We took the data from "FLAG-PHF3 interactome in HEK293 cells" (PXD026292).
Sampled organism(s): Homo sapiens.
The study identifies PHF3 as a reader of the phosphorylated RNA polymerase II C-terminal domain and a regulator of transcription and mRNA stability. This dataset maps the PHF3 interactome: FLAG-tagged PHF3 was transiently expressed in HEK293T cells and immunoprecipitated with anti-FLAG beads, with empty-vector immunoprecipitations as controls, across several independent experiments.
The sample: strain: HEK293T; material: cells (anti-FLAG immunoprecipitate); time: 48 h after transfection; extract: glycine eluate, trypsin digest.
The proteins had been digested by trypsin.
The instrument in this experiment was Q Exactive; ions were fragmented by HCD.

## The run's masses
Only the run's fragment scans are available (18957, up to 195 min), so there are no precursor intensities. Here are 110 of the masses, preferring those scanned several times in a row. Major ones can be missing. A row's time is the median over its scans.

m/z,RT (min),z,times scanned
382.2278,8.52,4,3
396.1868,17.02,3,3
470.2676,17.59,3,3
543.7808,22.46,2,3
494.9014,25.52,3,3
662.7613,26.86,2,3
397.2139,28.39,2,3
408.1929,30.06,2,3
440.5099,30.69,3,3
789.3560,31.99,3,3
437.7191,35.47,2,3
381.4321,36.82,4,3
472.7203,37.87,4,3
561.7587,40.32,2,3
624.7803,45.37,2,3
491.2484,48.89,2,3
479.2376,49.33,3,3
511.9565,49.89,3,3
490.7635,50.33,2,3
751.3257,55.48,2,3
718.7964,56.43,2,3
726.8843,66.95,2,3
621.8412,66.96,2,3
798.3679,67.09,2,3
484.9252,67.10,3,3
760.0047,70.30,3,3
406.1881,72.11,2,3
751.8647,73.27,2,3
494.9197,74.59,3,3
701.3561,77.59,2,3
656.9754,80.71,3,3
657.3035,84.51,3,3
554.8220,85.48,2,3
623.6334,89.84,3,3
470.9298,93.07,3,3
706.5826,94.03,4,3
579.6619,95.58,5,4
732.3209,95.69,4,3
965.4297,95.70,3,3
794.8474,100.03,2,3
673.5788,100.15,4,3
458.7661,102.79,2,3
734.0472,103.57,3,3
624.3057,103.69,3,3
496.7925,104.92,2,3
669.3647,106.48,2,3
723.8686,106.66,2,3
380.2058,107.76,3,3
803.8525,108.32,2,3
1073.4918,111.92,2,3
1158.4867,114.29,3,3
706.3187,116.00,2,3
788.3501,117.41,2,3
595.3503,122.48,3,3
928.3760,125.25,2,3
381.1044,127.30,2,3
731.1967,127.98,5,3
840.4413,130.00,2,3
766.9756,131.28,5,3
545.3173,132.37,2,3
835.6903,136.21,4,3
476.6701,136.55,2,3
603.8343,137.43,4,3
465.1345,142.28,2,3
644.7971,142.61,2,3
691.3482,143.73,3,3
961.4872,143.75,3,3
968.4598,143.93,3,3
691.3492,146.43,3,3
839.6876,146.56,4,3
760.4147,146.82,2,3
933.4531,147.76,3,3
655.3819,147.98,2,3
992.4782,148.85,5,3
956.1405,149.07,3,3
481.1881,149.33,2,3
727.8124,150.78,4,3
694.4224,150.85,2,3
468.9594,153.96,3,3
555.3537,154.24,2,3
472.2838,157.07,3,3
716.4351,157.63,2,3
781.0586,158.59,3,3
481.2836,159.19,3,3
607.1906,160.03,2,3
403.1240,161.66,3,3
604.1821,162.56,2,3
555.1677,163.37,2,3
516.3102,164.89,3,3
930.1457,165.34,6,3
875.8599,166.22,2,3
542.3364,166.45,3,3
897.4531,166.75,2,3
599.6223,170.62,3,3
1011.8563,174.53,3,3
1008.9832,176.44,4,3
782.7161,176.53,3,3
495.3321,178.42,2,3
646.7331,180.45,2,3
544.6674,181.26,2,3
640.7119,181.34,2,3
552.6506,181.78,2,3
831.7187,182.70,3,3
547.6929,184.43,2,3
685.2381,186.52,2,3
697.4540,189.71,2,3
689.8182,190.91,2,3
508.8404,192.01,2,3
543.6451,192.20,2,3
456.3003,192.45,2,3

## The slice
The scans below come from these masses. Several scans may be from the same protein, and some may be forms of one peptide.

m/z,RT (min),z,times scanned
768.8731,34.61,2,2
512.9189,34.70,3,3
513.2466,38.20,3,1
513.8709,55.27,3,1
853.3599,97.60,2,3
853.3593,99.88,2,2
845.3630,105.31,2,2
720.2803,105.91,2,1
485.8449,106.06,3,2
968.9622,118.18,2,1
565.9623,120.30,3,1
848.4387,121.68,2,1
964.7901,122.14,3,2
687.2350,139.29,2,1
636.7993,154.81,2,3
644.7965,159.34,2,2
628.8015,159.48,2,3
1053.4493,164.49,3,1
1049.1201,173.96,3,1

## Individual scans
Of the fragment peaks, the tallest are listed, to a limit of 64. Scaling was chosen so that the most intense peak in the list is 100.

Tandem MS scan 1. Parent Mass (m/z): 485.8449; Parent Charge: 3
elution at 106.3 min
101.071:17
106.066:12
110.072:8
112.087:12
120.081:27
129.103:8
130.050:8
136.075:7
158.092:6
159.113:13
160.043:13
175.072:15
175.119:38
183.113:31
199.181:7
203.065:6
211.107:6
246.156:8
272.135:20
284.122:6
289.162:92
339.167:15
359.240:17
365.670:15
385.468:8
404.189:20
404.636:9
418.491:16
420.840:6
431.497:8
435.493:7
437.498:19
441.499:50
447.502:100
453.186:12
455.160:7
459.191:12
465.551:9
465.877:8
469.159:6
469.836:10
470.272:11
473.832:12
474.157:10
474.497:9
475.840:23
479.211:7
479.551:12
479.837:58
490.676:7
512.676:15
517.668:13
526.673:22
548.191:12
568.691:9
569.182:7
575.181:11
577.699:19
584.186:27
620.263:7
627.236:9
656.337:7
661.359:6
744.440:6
Peak identities:
| m/z | ion |
|---|---|
| 175.119 | y1 +R |
| 289.162 | y2 +N |
| 404.189 | y3 +D |
| 577.699 | y9^2+ |
| 385.468 | y9^3+ |
| 627.236 | y10^2+ +V |
| 418.491 | y10^3+ |
| 447.502 | y11^3+ +S |
| 203.065 | b2 +DS |
| 158.092 | y1-NH3 |
| 272.135 | y2-NH3 |
| 568.691 | y9-H2O^2+ |
| 569.182 | y9-NH3^2+ |
| 284.122 | b3-H2O |
| 175.072 | a2 |
| 479.837 | precursor-H2O^3+ |
| 112.087 | imm. R-NH3 |
| 120.081 | imm. F |
Putative peptide: DSVFLSC[Methylthio]SEDNR and a calcium ion in place of two protons (+37.947 Da), position not fixed by the fragments
Est. probability: 0.40

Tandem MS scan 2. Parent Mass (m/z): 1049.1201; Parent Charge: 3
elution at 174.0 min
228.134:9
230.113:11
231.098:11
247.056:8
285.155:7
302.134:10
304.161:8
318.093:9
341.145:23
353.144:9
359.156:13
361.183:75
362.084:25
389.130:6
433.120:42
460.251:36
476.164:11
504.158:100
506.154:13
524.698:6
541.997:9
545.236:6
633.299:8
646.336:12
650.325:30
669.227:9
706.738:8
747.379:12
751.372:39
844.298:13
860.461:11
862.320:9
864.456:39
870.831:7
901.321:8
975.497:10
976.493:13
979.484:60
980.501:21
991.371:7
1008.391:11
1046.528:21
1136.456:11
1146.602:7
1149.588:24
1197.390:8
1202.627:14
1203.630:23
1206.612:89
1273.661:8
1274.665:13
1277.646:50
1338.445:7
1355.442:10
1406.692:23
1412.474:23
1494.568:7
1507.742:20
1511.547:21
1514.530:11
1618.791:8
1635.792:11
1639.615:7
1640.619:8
Peak identities:
| m/z | ion |
|---|---|
| 304.161 | y2 +ER |
| 361.183 | y3 +G |
| 460.251 | y4 +V |
| 646.336 | y5 +W |
| 747.379 | y6 +T |
| 860.461 | y7 +L |
| 975.497 | y8 +D |
| 1046.528 | y9 +A |
| 1202.627 | y11 +GV |
| 1273.661 | y12 +A |
| 362.084 | b3 +DPC[Methylthio] |
| 433.120 | b4 +A |
| 504.158 | b5 +A |
| 844.298 | b8 +PNE |
| 901.321 | b9 +G |
| 1197.390 | b11 +FC[Methylthio] |
| 1355.442 | b13 +SA |
| 1412.474 | b14 +G |
| 1511.547 | b15 +V |
| 1639.615 | b16 +Q |
| 1338.445 | b13-NH3 |
| 476.164 | a5 |
| 228.134 | AGV internal |
| 285.155 | GVQ internal |
| 302.134 | TEA internal |
| 318.093 | PC[Methylthio]A internal |
| 341.145 | PNE internal |
| 359.156 | QTE internal |
| 389.130 | PC[Methylthio]AA internal |
| 545.236 | PNEGF internal |
| 976.493 | y8 iso1 |
| 1203.630 | y11 iso1 |
| 1274.665 | y12 iso1 |
| 1640.619 | b16 iso1 |
Putative peptide: DPC[Methylthio]AAPNEGFC[Methylthio]SAGVQTEAGVADLTWVGER with an M+3 precursor
Est. probability: 0.99

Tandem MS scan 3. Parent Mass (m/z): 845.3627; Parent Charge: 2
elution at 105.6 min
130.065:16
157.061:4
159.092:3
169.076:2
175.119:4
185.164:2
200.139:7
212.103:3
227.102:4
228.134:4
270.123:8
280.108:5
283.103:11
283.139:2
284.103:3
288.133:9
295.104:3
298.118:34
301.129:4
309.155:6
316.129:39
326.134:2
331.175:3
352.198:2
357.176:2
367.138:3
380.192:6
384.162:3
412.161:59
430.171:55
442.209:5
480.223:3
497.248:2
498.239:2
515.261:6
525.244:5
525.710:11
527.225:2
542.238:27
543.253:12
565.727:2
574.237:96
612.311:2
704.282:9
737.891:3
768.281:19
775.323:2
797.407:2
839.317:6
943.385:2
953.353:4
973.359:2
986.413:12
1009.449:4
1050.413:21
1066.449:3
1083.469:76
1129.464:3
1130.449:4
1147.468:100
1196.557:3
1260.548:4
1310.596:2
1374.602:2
Peak identities:
| m/z | ion |
|---|---|
| 175.119 | y1 +R |
| 768.281 | y6 |
| 839.317 | y7 +A |
| 953.353 | y8 +N |
| 1050.413 | y9 +P |
| 525.710 | y9^2+ |
| 1147.468 | y10 +P |
| 574.237 | y10^2+ |
| 1260.548 | y11 +L |
| 1374.602 | y12 +N |
| 316.129 | b2 +EW |
| 430.171 | b3 +N |
| 543.253 | b4 +L |
| 704.282 | y6-CH4SO |
| 775.323 | y7-CH4SO |
| 986.413 | y9-CH4SO |
| 1083.469 | y10-CH4SO |
| 1129.464 | y10-H2O |
| 1130.449 | y10-NH3 |
| 542.238 | y10-CH4SO^2+ |
| 565.727 | y10-NH3^2+ |
| 1196.557 | y11-CH4SO |
| 1310.596 | y12-CH4SO |
| 298.118 | b2-H2O |
| 412.161 | b3-H2O |
| 525.244 | b4-H2O |
| 288.133 | a2 |
| 515.261 | a4 |
| 200.139 | NL-CO internal |
| 212.103 | PN internal |
| 228.134 | NL internal |
| 283.139 | PNA internal |
| 301.129 | WN internal |
| 309.155 | PPN internal |
| 380.192 | PPNA internal |
| 159.092 | imm. W |
Putative peptide: EWNLPPNAPAC[Methylthio]M[Oxidation]ER
Est. probability: 0.99

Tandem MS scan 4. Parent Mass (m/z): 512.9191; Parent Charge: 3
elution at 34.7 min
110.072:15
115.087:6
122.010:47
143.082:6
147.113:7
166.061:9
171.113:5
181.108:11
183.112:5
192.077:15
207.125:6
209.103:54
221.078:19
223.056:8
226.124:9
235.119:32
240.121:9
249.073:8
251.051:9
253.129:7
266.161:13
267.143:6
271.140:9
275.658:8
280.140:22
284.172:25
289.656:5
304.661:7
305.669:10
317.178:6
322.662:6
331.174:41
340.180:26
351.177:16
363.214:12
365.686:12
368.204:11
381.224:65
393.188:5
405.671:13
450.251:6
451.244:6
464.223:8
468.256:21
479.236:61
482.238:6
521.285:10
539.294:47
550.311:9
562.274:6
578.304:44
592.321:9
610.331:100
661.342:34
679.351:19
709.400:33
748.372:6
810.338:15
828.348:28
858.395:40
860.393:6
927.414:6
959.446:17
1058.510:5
Peak identities:
| m/z | ion |
|---|---|
| 147.113 | y1 +K |
| 284.172 | y2 +H |
| 381.224 | y3 +P |
| 468.256 | y4 +S |
| 539.294 | y5 +A |
| 610.331 | y6 +A |
| 305.669 | y6^2+ |
| 709.400 | y7 +V |
| 858.395 | y8 +C[Methylthio] |
| 959.446 | y9 +T |
| 1058.510 | y10 +V |
| 209.103 | b2 +AH |
| 280.140 | b3 +A |
| 351.177 | b4 +A |
| 479.236 | b5 +Q |
| 240.121 | b5^2+ |
| 578.304 | b6 +V |
| 289.656 | b6^2+ |
| 679.351 | b7 +T |
| 340.180 | b7^2+ |
| 828.348 | b8 +C[Methylthio] |
| 927.414 | b9 +V |
| 266.161 | y2-H2O |
| 267.143 | y2-NH3 |
| 363.214 | y3-H2O |
| 521.285 | y5-H2O |
| 592.321 | y6-H2O |
| 661.342 | b7-H2O |
| 331.174 | b7-H2O^2+ |
| 810.338 | b8-H2O |
| 405.671 | b8-H2O^2+ |
| 181.108 | a2 |
| 451.244 | a5 |
| 550.311 | a6 |
| 115.087 | AA-CO internal |
| 143.082 | AA internal |
| 171.113 | VA internal |
| 207.125 | PH-CO internal |
| 221.078 | C[Methylthio]V-CO internal |
| 223.056 | TC[Methylthio]-CO internal |
| 235.119 | PH internal |
| 249.073 | C[Methylthio]V internal |
| 251.051 | TC[Methylthio] internal |
| 271.140 | AAQ internal |
| 393.188 | ASPH internal |
| 110.072 | imm. H |
Putative peptide: AHAAQVTC[Methylthio]VAASPHK
Est. probability: 0.99

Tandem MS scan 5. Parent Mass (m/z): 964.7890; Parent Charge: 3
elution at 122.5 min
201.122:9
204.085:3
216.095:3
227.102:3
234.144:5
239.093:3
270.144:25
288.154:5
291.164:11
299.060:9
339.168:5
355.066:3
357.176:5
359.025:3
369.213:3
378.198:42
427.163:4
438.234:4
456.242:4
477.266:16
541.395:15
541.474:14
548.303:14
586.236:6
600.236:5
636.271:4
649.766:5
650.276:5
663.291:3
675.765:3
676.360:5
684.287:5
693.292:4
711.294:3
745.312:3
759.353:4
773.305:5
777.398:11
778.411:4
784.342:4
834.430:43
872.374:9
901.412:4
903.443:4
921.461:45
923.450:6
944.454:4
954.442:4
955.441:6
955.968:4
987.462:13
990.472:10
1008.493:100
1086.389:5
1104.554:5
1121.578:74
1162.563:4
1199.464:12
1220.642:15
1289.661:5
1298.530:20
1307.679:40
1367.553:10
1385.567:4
Peak identities: no ion series assigned
Putative peptide: unassigned

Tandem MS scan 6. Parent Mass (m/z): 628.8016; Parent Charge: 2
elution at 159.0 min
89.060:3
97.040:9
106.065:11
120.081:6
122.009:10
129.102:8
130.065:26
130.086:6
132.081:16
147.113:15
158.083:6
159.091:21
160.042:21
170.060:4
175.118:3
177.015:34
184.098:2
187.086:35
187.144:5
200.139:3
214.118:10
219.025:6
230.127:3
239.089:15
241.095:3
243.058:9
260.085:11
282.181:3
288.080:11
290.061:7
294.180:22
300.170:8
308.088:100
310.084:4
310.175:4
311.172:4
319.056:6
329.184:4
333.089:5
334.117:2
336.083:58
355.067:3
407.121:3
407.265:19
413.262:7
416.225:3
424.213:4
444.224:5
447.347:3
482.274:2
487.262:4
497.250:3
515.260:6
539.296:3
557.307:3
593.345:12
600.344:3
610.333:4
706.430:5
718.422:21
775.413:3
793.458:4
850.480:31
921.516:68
Peak identities:
| m/z | ion |
|---|---|
| 147.113 | y1 +K |
| 294.180 | y2 +F |
| 407.265 | y3 +L |
| 593.345 | y4 +W |
| 706.430 | y5 +L |
| 793.458 | y6 +S |
| 850.480 | y7 +G |
| 921.516 | y8 +A |
| 336.083 | b2 +C[Methylthio]W |
| 407.121 | b3 +A |
| 129.102 | y1-H2O |
| 130.086 | y1-NH3 |
| 122.009 | a1 |
| 308.088 | a2 |
| 300.170 | LW internal |
| 329.184 | AGSL internal |
| 444.224 | GSLW internal |
| 120.081 | imm. F |
| 159.091 | imm. W |
Putative peptide: C[Methylthio]WAGSLWLFK
Est. probability: 0.99

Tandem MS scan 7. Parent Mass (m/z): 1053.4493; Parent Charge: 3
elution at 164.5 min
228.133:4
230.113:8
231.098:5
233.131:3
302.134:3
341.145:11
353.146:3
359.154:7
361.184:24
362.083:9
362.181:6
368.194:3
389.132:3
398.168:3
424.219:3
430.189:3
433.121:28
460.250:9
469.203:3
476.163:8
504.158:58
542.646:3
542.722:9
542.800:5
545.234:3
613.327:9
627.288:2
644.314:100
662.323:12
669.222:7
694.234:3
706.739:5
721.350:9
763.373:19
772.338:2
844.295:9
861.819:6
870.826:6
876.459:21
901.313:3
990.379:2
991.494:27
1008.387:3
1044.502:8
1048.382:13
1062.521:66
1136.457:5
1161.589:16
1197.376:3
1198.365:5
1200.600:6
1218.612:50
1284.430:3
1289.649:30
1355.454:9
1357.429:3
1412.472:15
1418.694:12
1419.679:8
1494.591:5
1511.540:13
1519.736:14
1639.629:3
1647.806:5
Peak identities:
| m/z | ion |
|---|---|
| 361.184 | y3 +GER |
| 460.250 | y4 +V |
| 662.323 | y5 +W[Oxidation] |
| 763.373 | y6 +T |
| 876.459 | y7 +L |
| 1062.521 | y9 +AD |
| 1161.589 | y10 +V |
| 1218.612 | y11 +G |
| 1289.649 | y12 +A |
| 1418.694 | y13 +E |
| 1519.736 | y14 +T |
| 1647.806 | y15 +Q |
| 362.083 | b3 +DPC[Methylthio] |
| 433.121 | b4 +A |
| 504.158 | b5 +A |
| 844.295 | b8 +PNE |
| 901.313 | b9 +G |
| 1048.382 | b10 +F |
| 1197.376 | b11 +C[Methylthio] |
| 1355.454 | b13 +SA |
| 1412.472 | b14 +G |
| 1511.540 | b15 +V |
| 644.314 | y5-H2O |
| 1044.502 | y9-H2O |
| 1200.600 | y11-H2O |
| 476.163 | a5 |
| 228.133 | VQ internal |
| 230.113 | QT internal |
| 231.098 | TE internal |
| 302.134 | TEA internal |
| 341.145 | PNE internal |
| 359.154 | QTE internal |
| 389.132 | PC[Methylthio]AA internal |
| 398.168 | PNEG internal |
| 545.234 | PNEGF internal |
| 694.234 | PNEGFC[Methylthio] internal |
Putative peptide: DPC[Methylthio]AAPNEGFC[Methylthio]SAGVQTEAGVADLTW[Oxidation]VGER
Est. probability: 0.90

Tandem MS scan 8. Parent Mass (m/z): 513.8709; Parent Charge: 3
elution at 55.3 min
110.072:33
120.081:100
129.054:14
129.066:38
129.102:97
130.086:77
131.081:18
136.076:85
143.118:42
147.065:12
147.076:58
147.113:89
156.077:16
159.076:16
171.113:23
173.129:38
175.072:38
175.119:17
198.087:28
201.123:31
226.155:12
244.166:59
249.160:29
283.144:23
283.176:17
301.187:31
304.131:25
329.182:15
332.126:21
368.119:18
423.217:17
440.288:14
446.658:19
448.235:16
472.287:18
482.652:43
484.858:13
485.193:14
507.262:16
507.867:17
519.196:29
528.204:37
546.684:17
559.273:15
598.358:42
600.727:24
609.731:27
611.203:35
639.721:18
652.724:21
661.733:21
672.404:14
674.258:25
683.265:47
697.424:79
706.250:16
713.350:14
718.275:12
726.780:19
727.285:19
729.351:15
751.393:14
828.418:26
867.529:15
Peak identities:
| m/z | ion |
|---|---|
| 147.113 | y1 +K |
| 448.235 | y4 +ETA |
| 528.204 | y10^2+ |
| 609.731 | y11^2+ +Y |
| 683.265 | y12^2+ +F |
| 726.780 | y13^2+ +S |
| 484.858 | y13^3+ |
| 175.072 | b2 +SS |
| 485.193 | b4 +FY |
| 129.102 | y1-H2O |
| 130.086 | y1-NH3 |
| 201.123 | y2-NH3 |
| 301.187 | y3-H2O |
| 559.273 | y5-NH3 |
| 519.196 | y10-H2O^2+ |
| 600.727 | y11-H2O^2+ |
| 674.258 | y12-H2O^2+ |
| 718.275 | y13-NH3^2+ |
| 304.131 | b3-H2O |
| 147.076 | a2 |
| 507.867 | precursor-H2O^3+ |
| 120.081 | imm. F |
| 136.076 | imm. Y |
| 727.285 | y13^2+ iso1 |
Putative peptide: SSFYPDGGDQETAK + a potassium ion in place of a proton (+37.956 Da) (site open)
Est. probability: 0.40

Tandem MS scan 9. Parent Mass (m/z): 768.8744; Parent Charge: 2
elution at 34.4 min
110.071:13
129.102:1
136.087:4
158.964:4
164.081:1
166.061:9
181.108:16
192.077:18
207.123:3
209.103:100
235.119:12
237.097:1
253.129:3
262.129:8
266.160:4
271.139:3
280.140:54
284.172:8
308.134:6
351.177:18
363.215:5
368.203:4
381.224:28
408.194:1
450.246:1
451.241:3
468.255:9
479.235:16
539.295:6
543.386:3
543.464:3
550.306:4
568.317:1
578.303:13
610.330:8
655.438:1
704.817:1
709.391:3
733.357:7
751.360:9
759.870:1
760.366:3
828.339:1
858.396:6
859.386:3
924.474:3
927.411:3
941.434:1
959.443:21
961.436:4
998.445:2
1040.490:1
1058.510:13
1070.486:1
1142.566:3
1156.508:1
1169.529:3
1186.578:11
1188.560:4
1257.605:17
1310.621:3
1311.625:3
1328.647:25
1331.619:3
The same neutral mass as scan 4, at another charge and at about the same time. Shared peaks include scan 4's y3, y4, y5, y6, y7, y8, y9 and y10.
Peak identities:
| m/z | ion |
|---|---|
| 284.172 | y2 +HK |
| 381.224 | y3 +P |
| 468.255 | y4 +S |
| 539.295 | y5 +A |
| 610.330 | y6 +A |
| 709.391 | y7 +V |
| 858.396 | y8 +C[Methylthio] |
| 959.443 | y9 +T |
| 1058.510 | y10 +V |
| 1186.578 | y11 +Q |
| 1257.605 | y12 +A |
| 1328.647 | y13 +A |
| 733.357 | y14^2+ +H |
| 209.103 | b2 +AH |
| 280.140 | b3 +A |
| 351.177 | b4 +A |
| 479.235 | b5 +Q |
| 578.303 | b6 +V |
| 927.411 | b9 +TC[Methylthio]V |
| 998.445 | b10 +A |
| 129.102 | y1-H2O |
| 266.160 | y2-H2O |
| 363.215 | y3-H2O |
| 450.246 | y4-H2O |
| 941.434 | y9-H2O |
| 1040.490 | y10-H2O |
| 1310.621 | y13-H2O |
| 1311.625 | y13-NH3 |
| 262.129 | b3-H2O |
| 181.108 | a2 |
| 451.241 | a5 |
| 550.306 | a6 |
| 759.870 | precursor-H2O^2+ |
| 760.366 | precursor-NH3^2+ |
| 207.123 | PH-CO internal |
| 235.119 | PH internal |
| 271.139 | AAQ internal |
| 110.071 | imm. H |
Putative peptide: AHAAQVTC[Methylthio]VAASPHK
Est. probability: 0.99

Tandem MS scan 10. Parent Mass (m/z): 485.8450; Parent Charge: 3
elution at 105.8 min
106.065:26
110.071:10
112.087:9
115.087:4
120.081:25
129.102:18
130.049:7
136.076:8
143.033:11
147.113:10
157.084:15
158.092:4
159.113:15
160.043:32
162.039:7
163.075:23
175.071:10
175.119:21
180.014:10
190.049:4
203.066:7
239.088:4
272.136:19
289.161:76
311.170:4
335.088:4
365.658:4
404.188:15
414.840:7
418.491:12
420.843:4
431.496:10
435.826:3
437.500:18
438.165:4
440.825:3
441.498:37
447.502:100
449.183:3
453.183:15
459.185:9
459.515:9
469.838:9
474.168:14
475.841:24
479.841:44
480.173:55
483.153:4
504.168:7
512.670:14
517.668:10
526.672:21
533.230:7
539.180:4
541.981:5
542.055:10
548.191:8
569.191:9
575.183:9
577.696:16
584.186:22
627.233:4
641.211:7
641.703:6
Peak identities:
| m/z | ion |
|---|---|
| 175.119 | y1 +R |
| 289.161 | y2 +N |
| 404.188 | y3 +D |
| 504.168 | y8^2+ |
| 577.696 | y9^2+ +F |
| 627.233 | y10^2+ +V |
| 418.491 | y10^3+ |
| 447.502 | y11^3+ +S |
| 203.066 | b2 +DS |
| 158.092 | y1-NH3 |
| 272.136 | y2-NH3 |
| 569.191 | y9-NH3^2+ |
| 175.071 | a2 |
| 479.841 | precursor-H2O^3+ |
| 480.173 | precursor-NH3^3+ |
| 112.087 | imm. R-NH3 |
| 120.081 | imm. F |
Putative peptide: DSVFLSC[Methylthio]SEDNR + a calcium ion in place of two protons (+37.947 Da) (site open)
Est. probability: 0.90

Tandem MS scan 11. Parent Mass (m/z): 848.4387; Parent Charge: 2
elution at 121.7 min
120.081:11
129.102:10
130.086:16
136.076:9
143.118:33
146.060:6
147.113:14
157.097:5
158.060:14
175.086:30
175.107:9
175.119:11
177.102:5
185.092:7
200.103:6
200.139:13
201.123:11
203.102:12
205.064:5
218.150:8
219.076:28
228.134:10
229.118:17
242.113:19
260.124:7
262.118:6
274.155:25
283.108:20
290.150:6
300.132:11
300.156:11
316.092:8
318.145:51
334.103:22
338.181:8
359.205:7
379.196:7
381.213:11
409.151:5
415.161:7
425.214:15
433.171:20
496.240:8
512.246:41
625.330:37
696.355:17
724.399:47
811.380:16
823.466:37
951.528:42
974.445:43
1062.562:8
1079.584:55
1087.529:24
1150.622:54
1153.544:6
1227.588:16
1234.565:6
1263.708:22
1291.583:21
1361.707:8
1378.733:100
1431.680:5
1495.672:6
Peak identities:
| m/z | ion |
|---|---|
| 175.119 | y1 +R |
| 338.181 | y2 +Y |
| 425.214 | y3 +S |
| 512.246 | y4 +S |
| 625.330 | y5 +L |
| 724.399 | y6 +V |
| 823.466 | y7 +V |
| 951.528 | y8 +Q |
| 1079.584 | y9 +Q |
| 1150.622 | y10 +A |
| 1263.708 | y11 +L |
| 1378.733 | y12 +D |
| 318.145 | b2 +VW[Dioxidation] |
| 433.171 | b3 +D |
| 1062.562 | y9-NH3 |
| 1361.707 | y12-NH3 |
| 300.132 | b2-H2O |
| 415.161 | b3-H2O |
| 290.150 | a2 |
| 200.103 | AQ internal |
| 200.139 | QV-CO internal |
| 201.123 | LS internal |
| 228.134 | QV internal |
| 229.118 | DL internal |
| 300.156 | DLA internal |
| 334.103 | W[Dioxidation]D internal |
| 136.076 | imm. Y |
Putative peptide: VW[Dioxidation]DLAQQVVLSSYR
Est. probability: 0.90

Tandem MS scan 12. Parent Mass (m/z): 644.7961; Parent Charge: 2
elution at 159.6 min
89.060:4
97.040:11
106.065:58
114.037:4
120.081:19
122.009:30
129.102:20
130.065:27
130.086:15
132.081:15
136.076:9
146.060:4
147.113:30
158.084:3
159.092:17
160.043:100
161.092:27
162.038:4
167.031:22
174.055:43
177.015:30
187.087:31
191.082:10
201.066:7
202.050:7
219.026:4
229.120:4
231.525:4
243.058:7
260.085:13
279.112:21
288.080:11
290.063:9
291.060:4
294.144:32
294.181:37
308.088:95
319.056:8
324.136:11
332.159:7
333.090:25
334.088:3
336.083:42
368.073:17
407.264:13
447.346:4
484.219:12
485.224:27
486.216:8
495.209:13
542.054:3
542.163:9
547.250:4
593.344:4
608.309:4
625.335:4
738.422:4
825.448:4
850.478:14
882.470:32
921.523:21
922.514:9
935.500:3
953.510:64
Against scan 6, the neutral mass is about 31.99 Da heavier. The peaks in common include scan 6's b2, y1, y2 and y3. Moved by the same mass: that scan's y4 to 625.335, y5 to 738.422, y6 to 825.448, y7 to 882.470, y8 to 953.510.
Peak identities:
| m/z | ion |
|---|---|
| 147.113 | y1 +K |
| 294.181 | y2 +F |
| 407.264 | y3 +L |
| 625.335 | y4 +W[Dioxidation] |
| 738.422 | y5 +L |
| 825.448 | y6 +S |
| 882.470 | y7 +G |
| 953.510 | y8 +A |
| 336.083 | b2 +C[Methylthio]W |
| 129.102 | y1-H2O |
| 130.086 | y1-NH3 |
| 608.309 | y4-NH3 |
| 935.500 | y8-H2O |
| 122.009 | a1 |
| 308.088 | a2 |
| 120.081 | imm. F |
| 159.092 | imm. W |
Putative peptide: C[Methylthio]WAGSLW[Dioxidation]LFK
Est. probability: 0.90

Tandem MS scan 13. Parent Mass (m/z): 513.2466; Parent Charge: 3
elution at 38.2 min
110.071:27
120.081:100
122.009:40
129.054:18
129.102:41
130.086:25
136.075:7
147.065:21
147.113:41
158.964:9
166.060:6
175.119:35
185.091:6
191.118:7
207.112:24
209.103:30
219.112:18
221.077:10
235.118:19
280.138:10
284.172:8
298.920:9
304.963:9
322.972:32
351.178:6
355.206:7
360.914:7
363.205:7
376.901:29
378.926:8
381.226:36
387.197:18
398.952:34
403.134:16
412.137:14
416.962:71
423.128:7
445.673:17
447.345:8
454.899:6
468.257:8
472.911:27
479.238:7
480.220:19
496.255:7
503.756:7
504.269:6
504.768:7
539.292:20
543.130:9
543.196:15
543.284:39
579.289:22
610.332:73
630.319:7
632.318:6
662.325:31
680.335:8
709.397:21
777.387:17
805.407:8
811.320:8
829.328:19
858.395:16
Relative to scan 4, the neutral mass is about 0.98 Da heavier. Shared peaks include that scan's y1, y2, y3, y4, y5, y6, y7 and y8. Moved by the same mass: scan 4's b5 to 480.220, b6 to 579.289, b7 to 680.335, b8 to 829.328.
Peak identities:
| m/z | ion |
|---|---|
| 147.113 | y1 +K |
| 284.172 | y2 +H |
| 381.226 | y3 +P |
| 191.118 | y3^2+ |
| 468.257 | y4 +S |
| 539.292 | y5 +A |
| 610.332 | y6 +A |
| 709.397 | y7 +V |
| 355.206 | y7^2+ |
| 858.395 | y8 +C[Methylthio] |
| 209.103 | b2 +AH |
| 280.138 | b3 +A |
| 351.178 | b4 +A |
| 480.220 | b5 +Q[Deamidated] |
| 579.289 | b6 +V |
| 680.335 | b7 +T |
| 829.328 | b8 +C[Methylthio] |
| 129.102 | y1-H2O |
| 130.086 | y1-NH3 |
| 662.325 | b7-H2O |
| 811.320 | b8-H2O |
| 110.071 | imm. H |
Putative peptide: AHAAQ[Deamidated]VTC[Methylthio]VAASPHK
Est. probability: 0.95

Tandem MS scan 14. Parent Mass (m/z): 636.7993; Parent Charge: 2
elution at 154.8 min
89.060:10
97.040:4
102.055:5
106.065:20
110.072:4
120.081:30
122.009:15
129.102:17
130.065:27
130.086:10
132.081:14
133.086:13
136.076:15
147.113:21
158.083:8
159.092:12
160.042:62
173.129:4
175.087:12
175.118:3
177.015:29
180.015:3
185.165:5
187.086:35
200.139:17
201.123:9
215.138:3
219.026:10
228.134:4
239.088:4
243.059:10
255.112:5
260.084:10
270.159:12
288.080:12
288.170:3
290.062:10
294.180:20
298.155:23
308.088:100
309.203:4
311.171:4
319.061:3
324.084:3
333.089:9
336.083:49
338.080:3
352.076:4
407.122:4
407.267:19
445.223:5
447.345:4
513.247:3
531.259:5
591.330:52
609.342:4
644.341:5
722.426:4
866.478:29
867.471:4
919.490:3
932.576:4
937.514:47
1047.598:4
Relative to scan 6, this peptide measures about 16.00 Da heavier. Recurring here: that scan's b2, b3, y1, y2 and y3. Shifted by that mass: that scan's y4 to 609.342, y5 to 722.426, y7 to 866.478, y8 to 937.514.
Peak identities:
| m/z | ion |
|---|---|
| 147.113 | y1 +K |
| 294.180 | y2 +F |
| 407.267 | y3 +L |
| 609.342 | y4 +W[Oxidation] |
| 722.426 | y5 +L |
| 866.478 | y7 +GS |
| 937.514 | y8 +A |
| 336.083 | b2 +C[Methylthio]W |
| 407.122 | b3 +A |
| 129.102 | y1-H2O |
| 130.086 | y1-NH3 |
| 591.330 | y4-H2O |
| 122.009 | a1 |
| 308.088 | a2 |
| 173.129 | SL-CO internal |
| 201.123 | SL internal |
| 120.081 | imm. F |
| 159.092 | imm. W |
Putative peptide: C[Methylthio]WAGSLW[Oxidation]LFK
Est. probability: 0.90

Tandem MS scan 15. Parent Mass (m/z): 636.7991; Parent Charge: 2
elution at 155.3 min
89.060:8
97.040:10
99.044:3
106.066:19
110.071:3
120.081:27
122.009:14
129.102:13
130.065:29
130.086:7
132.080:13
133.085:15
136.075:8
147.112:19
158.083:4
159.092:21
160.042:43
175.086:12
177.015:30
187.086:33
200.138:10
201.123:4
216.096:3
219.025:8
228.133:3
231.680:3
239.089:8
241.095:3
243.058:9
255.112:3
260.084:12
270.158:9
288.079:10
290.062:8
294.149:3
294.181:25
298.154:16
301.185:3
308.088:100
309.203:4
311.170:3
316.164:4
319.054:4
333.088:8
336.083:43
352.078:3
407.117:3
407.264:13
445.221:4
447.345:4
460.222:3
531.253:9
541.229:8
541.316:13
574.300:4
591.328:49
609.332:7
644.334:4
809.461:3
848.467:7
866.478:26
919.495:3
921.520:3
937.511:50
The same precursor as scan 14. The peaks in common include scan 14's b2, b3, y1, y2, y3, y4, y7 and y8.
Peak identities:
| m/z | ion |
|---|---|
| 147.112 | y1 +K |
| 294.181 | y2 +F |
| 407.264 | y3 +L |
| 609.332 | y4 +W[Oxidation] |
| 809.461 | y6 +SL |
| 866.478 | y7 +G |
| 937.511 | y8 +A |
| 336.083 | b2 +C[Methylthio]W |
| 407.117 | b3 +A |
| 129.102 | y1-H2O |
| 130.086 | y1-NH3 |
| 591.328 | y4-H2O |
| 848.467 | y7-H2O |
| 919.495 | y8-H2O |
| 122.009 | a1 |
| 308.088 | a2 |
| 201.123 | SL internal |
| 216.096 | AGS internal |
| 316.164 | LW[Oxidation] internal |
| 460.222 | GSLW[Oxidation] internal |
| 120.081 | imm. F |
| 159.092 | imm. W |
Putative peptide: C[Methylthio]WAGSLW[Oxidation]LFK
Est. probability: 0.90

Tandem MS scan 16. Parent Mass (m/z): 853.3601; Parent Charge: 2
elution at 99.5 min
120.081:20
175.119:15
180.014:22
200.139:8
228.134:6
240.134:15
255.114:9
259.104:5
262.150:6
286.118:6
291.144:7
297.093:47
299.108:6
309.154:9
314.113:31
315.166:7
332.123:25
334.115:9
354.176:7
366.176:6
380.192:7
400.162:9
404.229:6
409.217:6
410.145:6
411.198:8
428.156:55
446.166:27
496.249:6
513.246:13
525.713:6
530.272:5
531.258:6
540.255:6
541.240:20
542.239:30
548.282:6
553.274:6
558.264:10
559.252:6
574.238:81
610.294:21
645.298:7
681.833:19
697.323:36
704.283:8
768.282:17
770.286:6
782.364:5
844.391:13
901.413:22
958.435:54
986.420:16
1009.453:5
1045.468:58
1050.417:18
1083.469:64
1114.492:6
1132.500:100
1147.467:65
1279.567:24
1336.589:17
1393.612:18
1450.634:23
Peak identities:
| m/z | ion |
|---|---|
| 175.119 | y1 +R |
| 768.282 | y6 |
| 1050.417 | y9 +PNA |
| 525.713 | y9^2+ |
| 1147.467 | y10 +P |
| 574.238 | y10^2+ |
| 332.123 | b2 +EW[Oxidation] |
| 446.166 | b3 +N |
| 559.252 | b4 +L |
| 704.283 | y6-CH4SO |
| 986.420 | y9-CH4SO |
| 1083.469 | y10-CH4SO |
| 542.239 | y10-CH4SO^2+ |
| 314.113 | b2-H2O |
| 428.156 | b3-H2O |
| 541.240 | b4-H2O |
| 531.258 | a4 |
| 240.134 | APA internal |
| 309.154 | PPN internal |
| 354.176 | NAPA internal |
| 380.192 | PPNA internal |
| 548.282 | PPNAPA internal |
Putative peptide: EW[Oxidation]NLPPNAPAC[Methylthio]M[Oxidation]ER
Est. probability: 0.40

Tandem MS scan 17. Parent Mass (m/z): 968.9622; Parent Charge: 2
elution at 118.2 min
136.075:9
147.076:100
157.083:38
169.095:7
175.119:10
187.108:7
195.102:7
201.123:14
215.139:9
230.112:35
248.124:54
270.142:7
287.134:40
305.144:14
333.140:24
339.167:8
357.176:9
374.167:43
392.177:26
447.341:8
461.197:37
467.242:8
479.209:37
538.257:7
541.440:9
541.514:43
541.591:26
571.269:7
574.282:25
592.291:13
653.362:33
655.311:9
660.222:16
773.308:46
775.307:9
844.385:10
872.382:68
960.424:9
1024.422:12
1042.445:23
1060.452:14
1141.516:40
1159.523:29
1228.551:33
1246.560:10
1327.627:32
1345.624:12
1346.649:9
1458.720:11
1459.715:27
Peak identities:
| m/z | ion |
|---|---|
| 147.076 | y1 +Q |
| 248.124 | y2 +T |
| 305.144 | y3 +G |
| 392.177 | y4 +S |
| 479.209 | y5 +S |
| 592.291 | y6 +L |
| 660.222 | b5 |
| 773.308 | b6 +I |
| 872.382 | b7 +V |
| 1060.452 | b9 +ST |
| 1159.523 | b10 +V |
| 1246.560 | b11 +S |
| 1345.624 | b12 +V |
| 1458.720 | b13 +L |
| 230.112 | y2-H2O |
| 287.134 | y3-H2O |
| 374.167 | y4-H2O |
| 461.197 | y5-H2O |
| 574.282 | y6-H2O |
| 1042.445 | b9-H2O |
| 1141.516 | b10-H2O |
| 571.269 | b10-H2O^2+ |
| 1228.551 | b11-H2O |
| 1327.627 | b12-H2O |
| 844.385 | a7 |
| 169.095 | VS-H2O internal |
| 187.108 | VS internal |
| 201.123 | TV internal |
| 333.140 | SSGT internal |
| 136.075 | imm. Y |
Putative peptide: YEHDDIVSTVSVLSSGTQ
Est. probability: 0.99

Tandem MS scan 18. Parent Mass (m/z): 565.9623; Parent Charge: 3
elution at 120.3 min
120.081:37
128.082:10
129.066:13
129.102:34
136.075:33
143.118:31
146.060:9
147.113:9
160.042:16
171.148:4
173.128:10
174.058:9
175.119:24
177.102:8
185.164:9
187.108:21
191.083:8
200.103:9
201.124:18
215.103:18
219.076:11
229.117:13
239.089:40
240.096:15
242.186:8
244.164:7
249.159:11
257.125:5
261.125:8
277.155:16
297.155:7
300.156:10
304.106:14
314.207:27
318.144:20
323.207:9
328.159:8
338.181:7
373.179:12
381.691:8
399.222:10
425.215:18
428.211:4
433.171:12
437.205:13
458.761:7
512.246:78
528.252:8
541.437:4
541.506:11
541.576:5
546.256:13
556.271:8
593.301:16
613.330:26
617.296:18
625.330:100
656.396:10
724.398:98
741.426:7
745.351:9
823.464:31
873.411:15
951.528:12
The same neutral mass as scan 11, in a different charge state. Recurring here: scan 11's y1, y2, y3, y4, y5, y6, y7 and y8.
Peak identities:
| m/z | ion |
|---|---|
| 175.119 | y1 +R |
| 338.181 | y2 +Y |
| 425.215 | y3 +S |
| 512.246 | y4 +S |
| 625.330 | y5 +L |
| 724.398 | y6 +V |
| 823.464 | y7 +V |
| 951.528 | y8 +Q |
| 318.144 | b2 +VW[Dioxidation] |
| 433.171 | b3 +D |
| 546.256 | b4 +L |
| 617.296 | b5 +A |
| 745.351 | b6 +Q |
| 873.411 | b7 +Q |
| 173.128 | LS-CO internal |
| 200.103 | AQ internal |
| 201.124 | LS internal |
| 229.117 | DL internal |
| 257.125 | QQ internal |
| 300.156 | DLA internal |
| 328.159 | AQQ internal |
| 428.211 | DLAQ internal |
| 136.075 | imm. Y |
Putative peptide: VW[Dioxidation]DLAQQVVLSSYR
Est. probability: 0.90

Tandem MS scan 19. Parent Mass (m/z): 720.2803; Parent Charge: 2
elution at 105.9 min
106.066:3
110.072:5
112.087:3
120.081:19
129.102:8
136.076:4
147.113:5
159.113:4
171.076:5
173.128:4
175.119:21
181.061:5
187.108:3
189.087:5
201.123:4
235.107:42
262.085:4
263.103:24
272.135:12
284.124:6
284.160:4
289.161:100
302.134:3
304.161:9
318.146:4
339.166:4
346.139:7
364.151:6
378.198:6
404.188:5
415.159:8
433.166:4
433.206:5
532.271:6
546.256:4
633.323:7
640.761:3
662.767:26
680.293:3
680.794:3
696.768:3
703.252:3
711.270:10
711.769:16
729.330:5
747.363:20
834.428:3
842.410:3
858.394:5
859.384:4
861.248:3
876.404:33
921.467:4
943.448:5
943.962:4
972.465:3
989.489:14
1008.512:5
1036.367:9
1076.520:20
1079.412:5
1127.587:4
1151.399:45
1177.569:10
Peak identities: no ion series assigned
Putative peptide: unassigned

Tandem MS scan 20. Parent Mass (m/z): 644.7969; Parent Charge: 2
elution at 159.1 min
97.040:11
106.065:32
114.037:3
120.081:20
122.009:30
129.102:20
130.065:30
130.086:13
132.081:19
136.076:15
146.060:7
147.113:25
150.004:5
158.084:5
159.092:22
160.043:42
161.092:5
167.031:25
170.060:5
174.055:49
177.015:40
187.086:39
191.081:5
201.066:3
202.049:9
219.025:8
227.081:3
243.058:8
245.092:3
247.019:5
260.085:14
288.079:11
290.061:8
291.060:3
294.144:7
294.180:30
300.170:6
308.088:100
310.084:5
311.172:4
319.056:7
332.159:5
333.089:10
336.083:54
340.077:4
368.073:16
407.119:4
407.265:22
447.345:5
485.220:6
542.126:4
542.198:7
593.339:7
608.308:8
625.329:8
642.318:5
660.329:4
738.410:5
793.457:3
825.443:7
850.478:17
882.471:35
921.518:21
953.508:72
The same precursor as scan 12. Shared peaks include scan 12's y1, y2, y3, y4, y5, y6, y7 and y8.
Peak identities:
| m/z | ion |
|---|---|
| 147.113 | y1 +K |
| 294.180 | y2 +F |
| 407.265 | y3 +L |
| 625.329 | y4 +W[Dioxidation] |
| 738.410 | y5 +L |
| 825.443 | y6 +S |
| 882.471 | y7 +G |
| 953.508 | y8 +A |
| 336.083 | b2 +C[Methylthio]W |
| 407.119 | b3 +A |
| 129.102 | y1-H2O |
| 130.086 | y1-NH3 |
| 608.308 | y4-NH3 |
| 122.009 | a1 |
| 308.088 | a2 |
| 332.159 | LW[Dioxidation] internal |
| 120.081 | imm. F |
| 159.092 | imm. W |
Putative peptide: C[Methylthio]WAGSLW[Dioxidation]LFK
Est. probability: 0.90

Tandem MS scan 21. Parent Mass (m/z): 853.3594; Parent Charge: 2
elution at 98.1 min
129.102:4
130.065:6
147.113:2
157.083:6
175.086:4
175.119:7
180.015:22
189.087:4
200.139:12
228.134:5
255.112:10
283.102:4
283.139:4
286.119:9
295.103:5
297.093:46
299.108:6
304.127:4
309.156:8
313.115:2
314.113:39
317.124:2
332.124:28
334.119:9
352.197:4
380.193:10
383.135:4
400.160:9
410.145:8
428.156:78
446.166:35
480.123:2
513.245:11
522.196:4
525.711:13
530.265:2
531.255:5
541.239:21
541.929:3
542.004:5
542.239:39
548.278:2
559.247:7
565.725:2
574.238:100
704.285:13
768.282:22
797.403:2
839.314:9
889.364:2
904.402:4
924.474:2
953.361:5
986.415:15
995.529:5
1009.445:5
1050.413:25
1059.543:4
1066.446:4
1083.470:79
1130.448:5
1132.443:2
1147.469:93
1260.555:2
Compared with scan 3, the neutral mass is about 15.99 Da heavier. Shared peaks include scan 3's y6, y7, y8, y9, y9^2+, y10, y10^2+ and y11. Moved by the same mass: that scan's b2 to 332.124, b3 to 446.166, b4 to 559.247.
Peak identities:
| m/z | ion |
|---|---|
| 175.119 | y1 +R |
| 768.282 | y6 |
| 839.314 | y7 +A |
| 953.361 | y8 +N |
| 1050.413 | y9 +P |
| 525.711 | y9^2+ |
| 1147.469 | y10 +P |
| 574.238 | y10^2+ |
| 1260.555 | y11 +L |
| 332.124 | b2 +EW[Oxidation] |
| 446.166 | b3 +N |
| 559.247 | b4 +L |
| 704.285 | y6-CH4SO |
| 889.364 | y8-CH4SO |
| 986.415 | y9-CH4SO |
| 1083.470 | y10-CH4SO |
| 1130.448 | y10-NH3 |
| 542.239 | y10-CH4SO^2+ |
| 565.725 | y10-NH3^2+ |
| 314.113 | b2-H2O |
| 428.156 | b3-H2O |
| 541.239 | b4-H2O |
| 304.127 | a2 |
| 531.255 | a4 |
| 200.139 | NL-CO internal |
| 228.134 | NL internal |
| 283.139 | PNA internal |
| 309.156 | PPN internal |
| 317.124 | W[Oxidation]N internal |
| 380.193 | PPNA internal |
| 548.278 | PPNAPA internal |
Putative peptide: EW[Oxidation]NLPPNAPAC[Methylthio]M[Oxidation]ER
Est. probability: 0.70

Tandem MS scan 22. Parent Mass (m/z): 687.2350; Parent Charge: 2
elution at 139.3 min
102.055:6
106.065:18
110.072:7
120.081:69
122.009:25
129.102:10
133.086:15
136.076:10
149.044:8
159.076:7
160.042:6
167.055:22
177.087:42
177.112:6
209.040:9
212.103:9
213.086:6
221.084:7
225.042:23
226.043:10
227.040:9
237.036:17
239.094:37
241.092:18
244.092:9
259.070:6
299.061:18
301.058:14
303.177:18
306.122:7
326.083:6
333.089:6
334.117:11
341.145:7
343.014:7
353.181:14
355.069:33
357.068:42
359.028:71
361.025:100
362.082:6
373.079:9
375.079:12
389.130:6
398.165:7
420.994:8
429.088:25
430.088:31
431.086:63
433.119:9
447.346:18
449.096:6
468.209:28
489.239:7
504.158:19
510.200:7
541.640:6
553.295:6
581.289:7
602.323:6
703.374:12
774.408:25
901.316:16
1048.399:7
Relative to scan 7, this peptide measures about 1784.87 Da lighter. Recurring here: scan 7's b3, b4, b5 and b9.
Peak identities:
| m/z | ion |
|---|---|
| 177.087 | y2 +SA |
| 326.083 | y3 +C[Methylthio] |
| 213.086 | b2 +DP |
| 362.082 | b3 +C[Methylthio] |
| 433.119 | b4 +A |
| 504.158 | b5 +A |
| 901.316 | b9 |
| 159.076 | y2-H2O |
| 102.055 | imm. E |
| 120.081 | imm. F |
Putative peptide: DPC[Methylthio]AAPNEGFC[Methylthio]SA
Est. probability: 0.95

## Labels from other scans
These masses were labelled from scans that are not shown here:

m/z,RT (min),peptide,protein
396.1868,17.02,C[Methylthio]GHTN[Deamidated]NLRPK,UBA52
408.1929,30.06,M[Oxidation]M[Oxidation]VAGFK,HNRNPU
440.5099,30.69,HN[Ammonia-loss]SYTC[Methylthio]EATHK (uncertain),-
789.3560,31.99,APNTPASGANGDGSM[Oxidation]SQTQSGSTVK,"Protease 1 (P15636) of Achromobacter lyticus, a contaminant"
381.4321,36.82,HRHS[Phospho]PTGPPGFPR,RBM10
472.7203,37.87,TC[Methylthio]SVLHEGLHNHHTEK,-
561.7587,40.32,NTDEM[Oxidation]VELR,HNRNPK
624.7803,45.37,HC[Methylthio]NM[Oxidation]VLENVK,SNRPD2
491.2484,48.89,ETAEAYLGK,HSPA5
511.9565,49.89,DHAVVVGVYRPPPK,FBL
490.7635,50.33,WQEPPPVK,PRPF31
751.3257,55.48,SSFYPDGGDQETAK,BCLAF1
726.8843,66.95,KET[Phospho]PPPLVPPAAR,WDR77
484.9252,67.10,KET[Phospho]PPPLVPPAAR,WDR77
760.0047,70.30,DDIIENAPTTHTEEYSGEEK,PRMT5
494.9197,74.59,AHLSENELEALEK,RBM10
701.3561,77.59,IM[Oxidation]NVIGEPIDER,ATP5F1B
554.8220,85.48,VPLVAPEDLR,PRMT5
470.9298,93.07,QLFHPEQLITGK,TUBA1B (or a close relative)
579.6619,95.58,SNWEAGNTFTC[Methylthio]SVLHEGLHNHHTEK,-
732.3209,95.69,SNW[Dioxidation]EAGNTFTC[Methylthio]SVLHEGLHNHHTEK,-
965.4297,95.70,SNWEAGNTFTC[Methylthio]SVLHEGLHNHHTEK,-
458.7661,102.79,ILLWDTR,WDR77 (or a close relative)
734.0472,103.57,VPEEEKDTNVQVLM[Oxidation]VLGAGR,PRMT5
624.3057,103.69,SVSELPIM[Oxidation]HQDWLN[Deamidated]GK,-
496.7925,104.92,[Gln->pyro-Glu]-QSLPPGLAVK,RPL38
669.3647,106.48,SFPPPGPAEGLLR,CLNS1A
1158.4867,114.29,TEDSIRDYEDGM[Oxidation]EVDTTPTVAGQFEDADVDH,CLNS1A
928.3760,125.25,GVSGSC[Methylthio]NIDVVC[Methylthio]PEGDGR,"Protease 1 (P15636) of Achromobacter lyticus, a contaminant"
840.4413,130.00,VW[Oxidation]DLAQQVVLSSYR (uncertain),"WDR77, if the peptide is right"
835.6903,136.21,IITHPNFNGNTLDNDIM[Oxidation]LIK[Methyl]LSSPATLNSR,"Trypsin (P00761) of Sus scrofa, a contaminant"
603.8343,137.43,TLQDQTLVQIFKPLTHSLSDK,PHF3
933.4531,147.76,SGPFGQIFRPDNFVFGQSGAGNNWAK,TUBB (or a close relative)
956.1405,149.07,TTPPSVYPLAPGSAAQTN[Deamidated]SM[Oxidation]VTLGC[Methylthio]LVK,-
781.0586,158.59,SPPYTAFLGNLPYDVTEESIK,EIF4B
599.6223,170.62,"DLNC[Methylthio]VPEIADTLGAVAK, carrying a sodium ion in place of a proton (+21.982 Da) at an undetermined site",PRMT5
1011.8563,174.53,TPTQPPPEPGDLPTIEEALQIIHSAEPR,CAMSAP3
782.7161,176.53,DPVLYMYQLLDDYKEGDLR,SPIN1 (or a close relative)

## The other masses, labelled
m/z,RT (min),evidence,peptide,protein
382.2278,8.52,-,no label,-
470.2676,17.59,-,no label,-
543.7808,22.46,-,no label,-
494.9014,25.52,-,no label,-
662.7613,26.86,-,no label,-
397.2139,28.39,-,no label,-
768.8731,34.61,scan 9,AHAAQVTC[Methylthio]VAASPHK,WDR77
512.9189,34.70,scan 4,AHAAQVTC[Methylthio]VAASPHK,WDR77
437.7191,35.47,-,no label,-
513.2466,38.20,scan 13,AHAAQ[Deamidated]VTC[Methylthio]VAASPHK,WDR77
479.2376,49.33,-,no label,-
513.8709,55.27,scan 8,"SSFYPDGGDQETAK, carrying a potassium ion in place of a proton (+37.956 Da) at an undetermined site (only a guess)","BCLAF1, if the peptide is right"
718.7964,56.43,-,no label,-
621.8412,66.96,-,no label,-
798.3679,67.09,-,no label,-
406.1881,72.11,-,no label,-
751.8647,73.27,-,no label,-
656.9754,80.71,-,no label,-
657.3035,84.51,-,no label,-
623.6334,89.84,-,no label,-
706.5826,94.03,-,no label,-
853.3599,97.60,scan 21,EW[Oxidation]NLPPNAPAC[Methylthio]M[Oxidation]ER (uncertain),"WDR77, if the peptide is right"
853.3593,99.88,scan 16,EW[Oxidation]NLPPNAPAC[Methylthio]M[Oxidation]ER (only a guess),"WDR77, if the peptide is right"
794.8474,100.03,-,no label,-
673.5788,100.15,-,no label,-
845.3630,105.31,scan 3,EWNLPPNAPAC[Methylthio]M[Oxidation]ER,WDR77
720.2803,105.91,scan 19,no label,-
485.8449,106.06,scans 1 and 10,"DSVFLSC[Methylthio]SEDNR and a calcium ion in place of two protons (+37.947 Da), position not fixed by the fragments",WDR77
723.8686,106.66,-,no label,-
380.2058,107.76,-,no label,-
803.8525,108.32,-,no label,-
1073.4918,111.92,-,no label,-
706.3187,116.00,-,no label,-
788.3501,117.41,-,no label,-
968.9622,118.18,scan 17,YEHDDIVSTVSVLSSGTQ,WDR77
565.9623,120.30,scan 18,VW[Dioxidation]DLAQQVVLSSYR,WDR77
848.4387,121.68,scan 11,VW[Dioxidation]DLAQQVVLSSYR,WDR77
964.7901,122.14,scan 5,no label,-
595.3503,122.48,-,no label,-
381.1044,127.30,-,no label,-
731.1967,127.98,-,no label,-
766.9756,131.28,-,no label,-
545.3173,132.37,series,"likely an ethoxylated polymer, one of a series 44.026 Da apart in neutral mass",-
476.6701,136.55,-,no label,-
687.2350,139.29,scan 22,DPC[Methylthio]AAPNEGFC[Methylthio]SA,WDR77
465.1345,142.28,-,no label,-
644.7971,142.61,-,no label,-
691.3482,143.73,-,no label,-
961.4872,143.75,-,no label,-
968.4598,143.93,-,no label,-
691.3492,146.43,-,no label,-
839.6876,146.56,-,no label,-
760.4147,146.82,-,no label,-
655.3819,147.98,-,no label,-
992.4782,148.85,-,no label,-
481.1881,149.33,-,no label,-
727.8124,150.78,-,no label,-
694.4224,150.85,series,"likely an ethoxylated polymer, one of a series 44.026 Da apart in neutral mass",-
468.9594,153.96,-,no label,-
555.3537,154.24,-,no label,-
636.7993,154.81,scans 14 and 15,C[Methylthio]WAGSLW[Oxidation]LFK,WDR77
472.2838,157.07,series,"likely an ethoxylated polymer, one of a series 44.026 Da apart in neutral mass",-
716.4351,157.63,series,"likely an ethoxylated polymer, one of a series 44.026 Da apart in neutral mass",-
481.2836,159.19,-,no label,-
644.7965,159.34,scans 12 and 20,C[Methylthio]WAGSLW[Dioxidation]LFK,WDR77
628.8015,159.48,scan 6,C[Methylthio]WAGSLWLFK,WDR77
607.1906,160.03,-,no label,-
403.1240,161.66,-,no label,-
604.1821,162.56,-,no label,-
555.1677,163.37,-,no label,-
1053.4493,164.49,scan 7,DPC[Methylthio]AAPNEGFC[Methylthio]SAGVQTEAGVADLTW[Oxidation]VGER,WDR77
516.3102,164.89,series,"likely an ethoxylated polymer, one of a series 44.026 Da apart in neutral mass",-
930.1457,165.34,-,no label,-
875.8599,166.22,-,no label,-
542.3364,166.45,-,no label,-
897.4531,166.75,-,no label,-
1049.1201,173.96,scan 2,DPC[Methylthio]AAPNEGFC[Methylthio]SAGVQTEAGVADLTWVGER with an M+3 precursor,WDR77
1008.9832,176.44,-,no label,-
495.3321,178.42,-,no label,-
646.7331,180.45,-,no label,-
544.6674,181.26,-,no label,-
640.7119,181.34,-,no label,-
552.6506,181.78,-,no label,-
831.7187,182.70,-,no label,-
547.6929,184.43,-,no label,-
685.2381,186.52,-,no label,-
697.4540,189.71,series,"likely an ethoxylated polymer, one of a series 44.026 Da apart in neutral mass",-
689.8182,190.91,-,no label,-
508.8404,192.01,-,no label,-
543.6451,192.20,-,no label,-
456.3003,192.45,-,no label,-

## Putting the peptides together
- Scans 2, 3, 4, 6, 7, 9, 10, 11, 12, 13, 14, 15, 17, 18, 20 and 22: 8 peptides of Methylosome protein WDR77 (WDR77, Q9BQA1). These scans cover residues 16-29, 53-92, 122-139 and 151-191 of its 342 residues. Scans 1, 16 and 21 may belong here too.